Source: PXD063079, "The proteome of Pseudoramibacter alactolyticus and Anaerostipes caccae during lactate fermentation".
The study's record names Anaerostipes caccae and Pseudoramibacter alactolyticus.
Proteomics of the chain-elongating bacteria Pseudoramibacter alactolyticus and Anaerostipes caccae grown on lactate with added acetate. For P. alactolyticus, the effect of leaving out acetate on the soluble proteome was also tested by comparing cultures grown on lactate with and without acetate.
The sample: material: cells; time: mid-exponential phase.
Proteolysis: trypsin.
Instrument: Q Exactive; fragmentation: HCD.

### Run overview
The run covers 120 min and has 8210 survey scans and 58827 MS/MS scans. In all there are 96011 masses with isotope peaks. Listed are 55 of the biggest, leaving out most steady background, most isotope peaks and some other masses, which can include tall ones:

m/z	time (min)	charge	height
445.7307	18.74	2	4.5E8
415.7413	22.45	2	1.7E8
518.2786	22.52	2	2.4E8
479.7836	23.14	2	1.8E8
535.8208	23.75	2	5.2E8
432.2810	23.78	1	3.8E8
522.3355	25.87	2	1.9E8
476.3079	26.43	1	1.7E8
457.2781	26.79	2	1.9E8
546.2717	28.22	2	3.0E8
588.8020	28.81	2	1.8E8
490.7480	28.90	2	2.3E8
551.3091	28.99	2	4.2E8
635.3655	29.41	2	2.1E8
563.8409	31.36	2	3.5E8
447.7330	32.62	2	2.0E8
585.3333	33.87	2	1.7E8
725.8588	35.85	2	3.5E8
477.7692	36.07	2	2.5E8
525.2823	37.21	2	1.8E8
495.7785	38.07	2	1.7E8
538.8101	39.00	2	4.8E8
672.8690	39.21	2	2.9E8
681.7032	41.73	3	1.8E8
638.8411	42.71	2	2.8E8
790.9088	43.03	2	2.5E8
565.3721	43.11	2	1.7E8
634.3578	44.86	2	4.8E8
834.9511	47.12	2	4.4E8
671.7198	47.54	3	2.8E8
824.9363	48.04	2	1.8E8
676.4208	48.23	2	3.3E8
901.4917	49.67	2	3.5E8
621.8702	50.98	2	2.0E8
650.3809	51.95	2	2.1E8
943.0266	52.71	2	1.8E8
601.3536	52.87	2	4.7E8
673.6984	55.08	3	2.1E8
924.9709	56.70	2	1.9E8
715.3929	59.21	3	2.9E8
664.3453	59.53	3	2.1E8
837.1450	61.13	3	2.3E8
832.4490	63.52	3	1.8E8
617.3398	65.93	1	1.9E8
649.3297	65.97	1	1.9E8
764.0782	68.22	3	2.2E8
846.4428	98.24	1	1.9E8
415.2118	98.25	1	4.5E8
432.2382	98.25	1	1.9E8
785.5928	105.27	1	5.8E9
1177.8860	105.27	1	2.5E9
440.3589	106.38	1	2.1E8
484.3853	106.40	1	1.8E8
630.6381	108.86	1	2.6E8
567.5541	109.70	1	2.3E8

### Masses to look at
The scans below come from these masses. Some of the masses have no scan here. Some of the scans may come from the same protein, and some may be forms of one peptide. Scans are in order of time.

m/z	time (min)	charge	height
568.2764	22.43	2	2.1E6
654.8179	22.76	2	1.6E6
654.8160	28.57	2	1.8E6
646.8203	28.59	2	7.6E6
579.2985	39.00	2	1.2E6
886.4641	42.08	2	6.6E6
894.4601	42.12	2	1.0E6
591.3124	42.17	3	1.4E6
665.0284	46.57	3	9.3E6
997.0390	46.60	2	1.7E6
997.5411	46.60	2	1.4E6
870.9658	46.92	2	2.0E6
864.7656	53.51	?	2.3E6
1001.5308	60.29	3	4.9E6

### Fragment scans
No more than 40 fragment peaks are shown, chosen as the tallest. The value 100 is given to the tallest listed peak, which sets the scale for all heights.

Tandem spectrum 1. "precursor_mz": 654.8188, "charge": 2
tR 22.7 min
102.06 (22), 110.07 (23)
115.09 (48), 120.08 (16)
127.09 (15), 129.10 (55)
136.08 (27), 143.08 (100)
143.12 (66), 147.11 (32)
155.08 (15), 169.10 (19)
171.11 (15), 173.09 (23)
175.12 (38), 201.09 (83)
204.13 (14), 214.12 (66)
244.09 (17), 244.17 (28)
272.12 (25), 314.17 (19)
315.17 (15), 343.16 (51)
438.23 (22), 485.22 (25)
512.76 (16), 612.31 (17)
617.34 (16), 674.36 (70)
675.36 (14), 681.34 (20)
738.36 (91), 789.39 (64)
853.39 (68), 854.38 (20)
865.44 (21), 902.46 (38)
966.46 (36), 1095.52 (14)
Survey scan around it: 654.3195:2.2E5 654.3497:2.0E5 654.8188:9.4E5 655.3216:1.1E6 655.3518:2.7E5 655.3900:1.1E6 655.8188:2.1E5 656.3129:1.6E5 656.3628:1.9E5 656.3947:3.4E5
Best hit: AAAELDGPVYM(ox)R (confidence 99%)
From: Transketolase, pyridine binding domain protein (ANACAC_01051, B0MBN0, Anaerostipes caccae)
Annotated peaks: 102.06 [Imm-E], 115.09 [a2], 127.09 [internal-GP-CO], 136.08 [Imm-Y], 143.08 [b2], 155.08 [internal-GP], 173.09 [internal-AE-CO], 175.12 [y1], 201.09 [internal-AE], 214.12 [b3], 272.12 [internal-AAE], 314.17 [internal-AEL], 315.17 [a4], 343.16 [b4], 438.23 [b5-H2O], 485.22 [y3], 617.34 [y5-CH4SO], 674.36 [y6-CH4SO], 681.34 [y5], 738.36 [y6], 789.39 [y7-CH4SO], 853.39 [y7], 1095.52 [y9]

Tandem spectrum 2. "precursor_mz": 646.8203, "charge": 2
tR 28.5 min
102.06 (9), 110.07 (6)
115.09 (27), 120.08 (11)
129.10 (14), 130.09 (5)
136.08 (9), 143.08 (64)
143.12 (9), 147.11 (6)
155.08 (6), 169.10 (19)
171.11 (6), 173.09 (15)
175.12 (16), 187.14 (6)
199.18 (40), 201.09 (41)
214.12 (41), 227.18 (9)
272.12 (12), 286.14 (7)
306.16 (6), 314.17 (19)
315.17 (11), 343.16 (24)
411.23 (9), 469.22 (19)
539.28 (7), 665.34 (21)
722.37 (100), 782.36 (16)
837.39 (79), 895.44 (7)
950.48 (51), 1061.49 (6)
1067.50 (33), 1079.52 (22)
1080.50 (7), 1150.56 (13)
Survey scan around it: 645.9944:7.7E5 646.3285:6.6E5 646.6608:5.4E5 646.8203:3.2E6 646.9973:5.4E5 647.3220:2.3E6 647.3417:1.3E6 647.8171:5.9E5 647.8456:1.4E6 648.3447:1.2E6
Compared with scan 1, this peptide measures about 16.00 Da lighter. Recurring here: scan 1's b2, b3, b4 and y1. Moved by the same mass: scan 1's y3 to 469.22, y5 to 665.34, y6 to 722.37, y7 to 837.39, y9 to 1079.52.
Best hit: AAAELDGPVYMR (confidence 99%)
From: Transketolase, pyridine binding domain protein (ANACAC_01051, B0MBN0, Anaerostipes caccae)
Annotated peaks: 102.06 [Imm-E], 115.09 [a2], 136.08 [Imm-Y], 143.08 [b2], 155.08 [internal-GP], 173.09 [internal-AE-CO], 175.12 [y1], 201.09 [internal-AE], 214.12 [b3], 272.12 [internal-AAE], 286.14 [internal-LDG], 306.16 [y2], 314.17 [internal-AEL], 315.17 [a4], 343.16 [b4], 469.22 [y3], 665.34 [y5], 722.37 [y6], 837.39 [y7], 950.48 [y8], 1079.52 [y9], 1150.56 [y10]

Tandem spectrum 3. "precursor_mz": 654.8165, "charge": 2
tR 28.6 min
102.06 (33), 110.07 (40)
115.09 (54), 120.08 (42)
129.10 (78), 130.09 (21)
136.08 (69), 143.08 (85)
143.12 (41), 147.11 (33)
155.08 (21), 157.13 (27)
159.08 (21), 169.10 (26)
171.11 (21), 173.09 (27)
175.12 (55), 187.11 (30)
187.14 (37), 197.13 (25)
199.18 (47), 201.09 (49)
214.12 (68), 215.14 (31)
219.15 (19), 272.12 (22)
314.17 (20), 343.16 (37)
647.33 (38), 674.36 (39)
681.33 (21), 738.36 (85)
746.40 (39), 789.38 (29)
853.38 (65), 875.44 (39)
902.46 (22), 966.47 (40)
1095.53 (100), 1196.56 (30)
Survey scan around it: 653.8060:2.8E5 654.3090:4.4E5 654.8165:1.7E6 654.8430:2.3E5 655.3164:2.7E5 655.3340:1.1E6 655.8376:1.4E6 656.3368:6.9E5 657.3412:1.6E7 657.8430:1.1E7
The same precursor as scan 1, but 6 min later. The peaks in common include that scan's b2, b3, b4, y1, y5, y6 and y7.
Best hit: AAAELDGPVYM(ox)R (confidence 99%)
From: Transketolase, pyridine binding domain protein (ANACAC_01051, B0MBN0, Anaerostipes caccae)
Annotated peaks: 102.06 [Imm-E], 115.09 [a2], 136.08 [Imm-Y], 143.08 [b2], 155.08 [internal-GP], 173.09 [internal-AE-CO], 175.12 [y1], 197.13 [internal-PV], 201.09 [internal-AE], 214.12 [b3], 272.12 [internal-AAE], 314.17 [internal-AEL], 343.16 [b4], 674.36 [y6-CH4SO], 681.33 [y5], 738.36 [y6], 853.38 [y7], 966.47 [y8]

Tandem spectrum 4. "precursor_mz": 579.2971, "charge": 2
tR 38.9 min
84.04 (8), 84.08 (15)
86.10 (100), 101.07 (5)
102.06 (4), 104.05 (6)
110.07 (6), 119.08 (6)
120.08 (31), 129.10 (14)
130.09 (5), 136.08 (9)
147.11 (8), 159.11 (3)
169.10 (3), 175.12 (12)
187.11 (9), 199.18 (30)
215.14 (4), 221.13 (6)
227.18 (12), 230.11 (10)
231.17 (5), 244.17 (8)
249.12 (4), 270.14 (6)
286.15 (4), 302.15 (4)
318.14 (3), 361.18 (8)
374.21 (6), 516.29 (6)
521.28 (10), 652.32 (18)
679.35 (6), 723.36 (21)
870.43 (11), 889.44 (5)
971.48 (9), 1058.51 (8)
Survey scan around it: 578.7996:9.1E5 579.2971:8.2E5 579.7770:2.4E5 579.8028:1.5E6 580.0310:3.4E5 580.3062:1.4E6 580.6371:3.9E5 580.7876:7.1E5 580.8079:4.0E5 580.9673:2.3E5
Best hit: VSTFAMFAAGR (confidence 99%)
From: Transketolase, pyridine binding domain protein (ANACAC_01051, B0MBN0, Anaerostipes caccae)
Annotated peaks: 104.05 [Imm-M], 120.08 [Imm-F], 159.11 [a2], 169.10 [b2-H2O], 175.12 [y1], 187.11 [b2], 270.14 [b3-H2O], 286.15 [y3-NH3], 374.21 [y4], 521.28 [y5], 652.32 [y6], 723.36 [y7], 870.43 [y8], 971.48 [y9], 1058.51 [y10]

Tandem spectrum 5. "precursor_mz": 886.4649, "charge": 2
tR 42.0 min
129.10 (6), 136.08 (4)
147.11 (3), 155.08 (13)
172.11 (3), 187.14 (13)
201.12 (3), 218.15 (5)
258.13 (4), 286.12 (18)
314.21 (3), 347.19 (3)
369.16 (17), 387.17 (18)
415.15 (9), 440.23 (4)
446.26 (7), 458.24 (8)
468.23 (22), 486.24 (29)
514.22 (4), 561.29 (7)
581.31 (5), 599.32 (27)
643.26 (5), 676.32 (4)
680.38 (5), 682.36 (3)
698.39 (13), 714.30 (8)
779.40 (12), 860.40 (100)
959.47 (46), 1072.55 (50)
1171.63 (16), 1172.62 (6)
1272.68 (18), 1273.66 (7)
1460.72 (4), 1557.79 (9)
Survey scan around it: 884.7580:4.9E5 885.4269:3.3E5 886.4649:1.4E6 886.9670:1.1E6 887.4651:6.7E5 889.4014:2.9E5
Best hit: TIPGMTVIVPSDDVEAK (confidence 99%)
From: Transketolase, pyridine binding domain protein (ANACAC_01051, B0MBN0, Anaerostipes caccae)
Annotated peaks: 129.10 [y1-H2O], 147.11 [y1], 155.08 [internal-PG], 187.14 [a2], 201.12 [y2-NH3], 218.15 [y2], 286.12 [internal-PGM], 314.21 [internal-TVI], 347.19 [y3], 387.17 [internal-PGMT], 415.15 [internal-PSDD], 446.26 [y4], 486.24 [internal-PGMTV], 514.22 [internal-PSDDV], 561.29 [y5], 599.32 [internal-PGMTVI], 643.26 [internal-PSDDVE], 676.32 [y6], 682.36 [b7-H2O], 779.40 [y15++], 860.40 [y8], 959.47 [y9], 1072.55 [y10], 1171.63 [y11], 1272.68 [y12], 1460.72 [y14], 1557.79 [y15]

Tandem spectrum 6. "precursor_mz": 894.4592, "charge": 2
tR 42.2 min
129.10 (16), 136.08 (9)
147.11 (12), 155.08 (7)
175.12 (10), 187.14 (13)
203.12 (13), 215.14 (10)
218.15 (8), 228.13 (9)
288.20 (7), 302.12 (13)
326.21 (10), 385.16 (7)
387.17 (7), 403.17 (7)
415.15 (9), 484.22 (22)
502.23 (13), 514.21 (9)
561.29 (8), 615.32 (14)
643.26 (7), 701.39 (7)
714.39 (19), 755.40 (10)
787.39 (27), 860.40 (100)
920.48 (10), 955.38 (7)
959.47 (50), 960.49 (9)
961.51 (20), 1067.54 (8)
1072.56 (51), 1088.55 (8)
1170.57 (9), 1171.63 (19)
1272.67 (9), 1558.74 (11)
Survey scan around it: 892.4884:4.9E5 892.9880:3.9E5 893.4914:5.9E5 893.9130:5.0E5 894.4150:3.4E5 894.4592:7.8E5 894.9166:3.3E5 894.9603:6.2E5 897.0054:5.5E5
Against scan 5, this peptide measures about 15.99 Da heavier. Shared peaks include scan 5's y1, y2, y5, y8, y9, y10, y11 and y12. Shifted by that mass, divided by the ion's charge: scan 5's y15++ to 787.39.
Best hit: TIPGM(ox)TVIVPSDDVEAK (confidence 98%)
From: Transketolase, pyridine binding domain protein (ANACAC_01051, B0MBN0, Anaerostipes caccae)
Annotated peaks: 129.10 [y1-H2O], 147.11 [y1], 155.08 [internal-PG], 187.14 [a2], 215.14 [b2], 218.15 [y2], 302.12 [internal-PGM(ox)], 403.17 [internal-PGM(ox)T], 415.15 [internal-PSDD], 502.23 [internal-PGM(ox)TV], 514.21 [internal-PSDDV], 561.29 [y5], 615.32 [internal-PGM(ox)TVI], 755.40 [y15-CH4SO++], 787.39 [y15++], 860.40 [y8], 959.47 [y9], 1072.56 [y10], 1171.63 [y11], 1272.67 [y12]

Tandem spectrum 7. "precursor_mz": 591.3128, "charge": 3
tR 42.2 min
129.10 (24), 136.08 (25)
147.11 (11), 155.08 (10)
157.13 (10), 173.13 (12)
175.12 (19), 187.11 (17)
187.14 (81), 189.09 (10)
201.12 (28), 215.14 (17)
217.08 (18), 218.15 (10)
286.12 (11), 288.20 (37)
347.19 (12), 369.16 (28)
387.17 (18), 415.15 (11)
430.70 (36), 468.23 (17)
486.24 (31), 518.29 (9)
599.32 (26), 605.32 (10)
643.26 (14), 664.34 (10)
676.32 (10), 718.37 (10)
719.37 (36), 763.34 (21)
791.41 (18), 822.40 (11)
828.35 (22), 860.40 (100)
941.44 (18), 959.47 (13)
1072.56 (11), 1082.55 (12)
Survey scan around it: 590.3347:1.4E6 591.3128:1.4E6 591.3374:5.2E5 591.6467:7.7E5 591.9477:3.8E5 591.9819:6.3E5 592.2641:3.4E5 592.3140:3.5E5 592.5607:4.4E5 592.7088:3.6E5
The same neutral mass as scan 5, at another charge and at about the same time. The peaks in common include that scan's y1, y2, y3, y8, y9 and y10.
Best hit: TIPGMTVIVPSDDVEAK (confidence 99%)
From: Transketolase, pyridine binding domain protein (ANACAC_01051, B0MBN0, Anaerostipes caccae)
Annotated peaks: 129.10 [y1-H2O], 147.11 [y1], 155.08 [internal-PG], 187.14 [a2], 201.12 [y2-NH3], 215.14 [b2], 218.15 [y2], 286.12 [internal-PGM], 347.19 [y3], 387.17 [internal-PGMT], 415.15 [internal-PSDD], 430.70 [y8++], 486.24 [internal-PGMTV], 599.32 [internal-PGMTVI], 643.26 [internal-PSDDVE], 763.34 [y7], 860.40 [y8], 959.47 [y9], 1072.56 [y10]

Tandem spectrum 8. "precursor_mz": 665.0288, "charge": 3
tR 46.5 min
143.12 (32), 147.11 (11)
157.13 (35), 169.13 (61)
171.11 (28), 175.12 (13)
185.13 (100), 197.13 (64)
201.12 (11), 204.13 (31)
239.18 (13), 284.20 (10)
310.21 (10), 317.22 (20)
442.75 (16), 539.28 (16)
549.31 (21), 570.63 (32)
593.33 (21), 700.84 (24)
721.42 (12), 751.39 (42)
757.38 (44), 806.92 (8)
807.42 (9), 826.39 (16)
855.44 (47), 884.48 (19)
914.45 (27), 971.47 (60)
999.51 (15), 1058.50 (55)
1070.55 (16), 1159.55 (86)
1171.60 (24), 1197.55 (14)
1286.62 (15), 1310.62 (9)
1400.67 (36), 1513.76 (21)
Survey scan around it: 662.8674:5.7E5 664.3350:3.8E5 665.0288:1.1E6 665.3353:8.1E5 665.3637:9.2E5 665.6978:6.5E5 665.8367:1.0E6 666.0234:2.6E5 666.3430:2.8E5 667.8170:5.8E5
Best hit: LAVPVINDTADYKFEIGK (confidence 99%)
From: Transketolase, pyridine binding domain protein (ANACAC_01051, B0MBN0, Anaerostipes caccae)
Annotated peaks: 143.12 [internal-AV-CO], 147.11 [y1], 157.13 [a2], 169.13 [internal-VP-CO], 171.11 [internal-AV], 185.13 [b2], 197.13 [internal-VP], 204.13 [y2], 284.20 [b3], 310.21 [internal-PVI], 317.22 [y3], 442.75 [y7++], 539.28 [internal-PVIND], 570.63 [y15+++], 593.33 [y5], 700.84 [y12++], 721.42 [y6], 757.38 [y13++], 806.92 [y14++], 807.42 [y14++ isotope], 855.44 [y15++], 884.48 [y7], 999.51 [y8], 1070.55 [y9], 1171.60 [y10], 1286.62 [y11], 1400.67 [y12], 1513.76 [y13]

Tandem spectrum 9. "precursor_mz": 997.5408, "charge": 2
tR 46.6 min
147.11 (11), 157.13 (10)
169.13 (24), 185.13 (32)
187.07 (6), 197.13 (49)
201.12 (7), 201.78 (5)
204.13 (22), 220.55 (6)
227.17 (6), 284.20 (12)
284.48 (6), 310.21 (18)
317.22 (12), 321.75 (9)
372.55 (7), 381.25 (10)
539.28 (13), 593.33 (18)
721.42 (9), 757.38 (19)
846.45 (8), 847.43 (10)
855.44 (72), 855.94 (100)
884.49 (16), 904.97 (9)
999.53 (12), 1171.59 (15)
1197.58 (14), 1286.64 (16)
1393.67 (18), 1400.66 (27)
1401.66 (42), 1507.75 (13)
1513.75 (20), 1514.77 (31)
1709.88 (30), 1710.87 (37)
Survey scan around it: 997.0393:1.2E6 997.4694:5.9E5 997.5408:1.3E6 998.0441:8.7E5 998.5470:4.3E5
Best hit: LAVPVINDTADYKFEIGK picked at isotope +1 (confidence 99%)
From: Transketolase, pyridine binding domain protein (ANACAC_01051, B0MBN0, Anaerostipes caccae)
Annotated peaks: 147.11 [y1], 157.13 [a2], 169.13 [internal-VP-CO], 185.13 [b2], 187.07 [internal-AD], 197.13 [internal-VP], 204.13 [y2], 284.20 [b3], 310.21 [internal-PVI], 317.22 [y3], 381.25 [b4], 539.28 [internal-PVIND], 593.33 [y5], 721.42 [y6], 757.38 [y13++], 846.45 [y15-H2O++], 855.44 [y15++], 855.94 [y15++ isotope], 884.49 [y7], 904.97 [y16++], 999.53 [y8], 1171.59 [y10], 1286.64 [y11], 1400.66 [y12], 1401.66 [y12 isotope], 1513.75 [y13], 1514.77 [y13 isotope], 1709.88 [y15], 1710.87 [y15 isotope]

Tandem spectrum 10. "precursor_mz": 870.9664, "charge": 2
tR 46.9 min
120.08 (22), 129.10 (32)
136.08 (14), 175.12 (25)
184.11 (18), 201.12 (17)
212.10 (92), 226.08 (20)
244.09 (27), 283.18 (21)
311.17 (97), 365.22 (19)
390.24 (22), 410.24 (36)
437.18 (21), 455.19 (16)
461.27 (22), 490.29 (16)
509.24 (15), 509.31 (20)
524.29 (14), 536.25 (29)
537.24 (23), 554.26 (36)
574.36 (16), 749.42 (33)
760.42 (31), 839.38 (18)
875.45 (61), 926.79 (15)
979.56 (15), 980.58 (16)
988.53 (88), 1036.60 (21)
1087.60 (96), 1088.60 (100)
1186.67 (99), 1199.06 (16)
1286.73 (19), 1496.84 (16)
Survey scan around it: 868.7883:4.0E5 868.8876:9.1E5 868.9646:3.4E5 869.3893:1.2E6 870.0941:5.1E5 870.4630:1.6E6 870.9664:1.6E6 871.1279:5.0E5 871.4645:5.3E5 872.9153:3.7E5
Best hit: ENPNVVVLDADLAAATK picked at isotope +1 (confidence 99%)
From: Transketolase, pyridine binding domain protein (ANACAC_01051, B0MBN0, Anaerostipes caccae)
Annotated peaks: 129.10 [y1-H2O], 184.11 [internal-NP-CO], 212.10 [internal-NP], 226.08 [b2-H2O], 244.09 [b2], 311.17 [internal-PNV], 390.24 [y4], 410.24 [internal-PNVV], 437.18 [b4-H2O], 455.19 [b4], 461.27 [y5], 509.31 [internal-PNVVV], 536.25 [b5-H2O], 554.26 [b5], 574.36 [y6], 760.42 [y8], 875.45 [y9], 988.53 [y10], 1087.60 [y11], 1088.60 [y11 isotope], 1186.67 [y12], 1496.84 [y15]

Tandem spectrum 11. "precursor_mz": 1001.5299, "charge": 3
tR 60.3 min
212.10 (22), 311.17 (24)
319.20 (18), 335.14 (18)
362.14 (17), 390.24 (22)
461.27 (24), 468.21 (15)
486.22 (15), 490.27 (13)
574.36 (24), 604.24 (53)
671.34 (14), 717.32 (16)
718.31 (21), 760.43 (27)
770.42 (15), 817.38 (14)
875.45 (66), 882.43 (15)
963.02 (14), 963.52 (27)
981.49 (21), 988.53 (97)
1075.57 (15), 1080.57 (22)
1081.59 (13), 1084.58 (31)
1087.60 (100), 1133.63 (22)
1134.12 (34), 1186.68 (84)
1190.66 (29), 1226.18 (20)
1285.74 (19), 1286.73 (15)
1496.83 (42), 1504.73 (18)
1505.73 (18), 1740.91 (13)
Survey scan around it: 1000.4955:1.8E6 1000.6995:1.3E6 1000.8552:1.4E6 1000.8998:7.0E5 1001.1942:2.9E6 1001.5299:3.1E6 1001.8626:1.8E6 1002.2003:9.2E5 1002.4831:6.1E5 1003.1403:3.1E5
Best hit: ESYGNALVELGKEN(deam)PNVVVLDADLAAATK picked at isotope +1 (confidence 70%) or ESYGNALVELGKENPNVVVLDADLAAATK picked at isotope +2 (confidence 15%)
From: Transketolase, pyridine binding domain protein (ANACAC_01051, B0MBN0, Anaerostipes caccae)
Annotated peaks (top candidate): 212.10 [internal-PN], 311.17 [internal-PNV], 319.20 [y3], 335.14 [internal-YGN], 362.14 [b3-H2O], 390.24 [y4], 461.27 [y5], 574.36 [y6], 604.24 [b6-H2O], 717.32 [b7-H2O], 718.31 [b7-NH3], 760.43 [y8], 817.38 [b8-NH3], 875.45 [y9], 963.52 [y19++], 988.53 [y10], 1075.57 [y21-H2O++], 1084.58 [y21++], 1087.60 [y11], 1134.12 [y22++], 1186.68 [y12], 1190.66 [y23++], 1226.18 [y24++], 1285.74 [y13], 1496.83 [y15], 1505.73 [b14], 1740.91 [y17]

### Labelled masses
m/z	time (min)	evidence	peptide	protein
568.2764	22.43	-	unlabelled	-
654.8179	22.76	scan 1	AAAELDGPVYM(ox)R	Transketolase, pyridine binding domain protein (B0MBN0)
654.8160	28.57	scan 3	AAAELDGPVYM(ox)R	Transketolase, pyridine binding domain protein (B0MBN0)
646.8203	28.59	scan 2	AAAELDGPVYMR	Transketolase, pyridine binding domain protein (B0MBN0)
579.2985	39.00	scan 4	VSTFAMFAAGR	Transketolase, pyridine binding domain protein (B0MBN0)
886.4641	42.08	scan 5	TIPGMTVIVPSDDVEAK	Transketolase, pyridine binding domain protein (B0MBN0)
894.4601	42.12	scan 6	TIPGM(ox)TVIVPSDDVEAK	Transketolase, pyridine binding domain protein (B0MBN0)
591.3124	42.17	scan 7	TIPGMTVIVPSDDVEAK	Transketolase, pyridine binding domain protein (B0MBN0)
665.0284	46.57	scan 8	LAVPVINDTADYKFEIGK	Transketolase, pyridine binding domain protein (B0MBN0)
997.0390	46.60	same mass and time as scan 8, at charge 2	LAVPVINDTADYKFEIGK	Transketolase, pyridine binding domain protein (B0MBN0)
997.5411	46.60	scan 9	LAVPVINDTADYKFEIGK picked at isotope +1	Transketolase, pyridine binding domain protein (B0MBN0)
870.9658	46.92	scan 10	ENPNVVVLDADLAAATK picked at isotope +1	Transketolase, pyridine binding domain protein (B0MBN0)
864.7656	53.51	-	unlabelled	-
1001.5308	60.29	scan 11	ESYGNALVELGKEN(deam)PNVVVLDADLAAATK picked at isotope +1 (uncertain)	Transketolase, pyridine binding domain protein (B0MBN0)

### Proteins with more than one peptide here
- Scans 1, 2, 3, 4, 5, 6, 7, 8, 9, 10 and 11: 6 peptides of Transketolase, pyridine binding domain protein (ANACAC_01051, B0MBN0, Anaerostipes caccae). These scans cover residues 11-39, 77-87, 132-148, 153-164 and 168-185 of its 312 residues.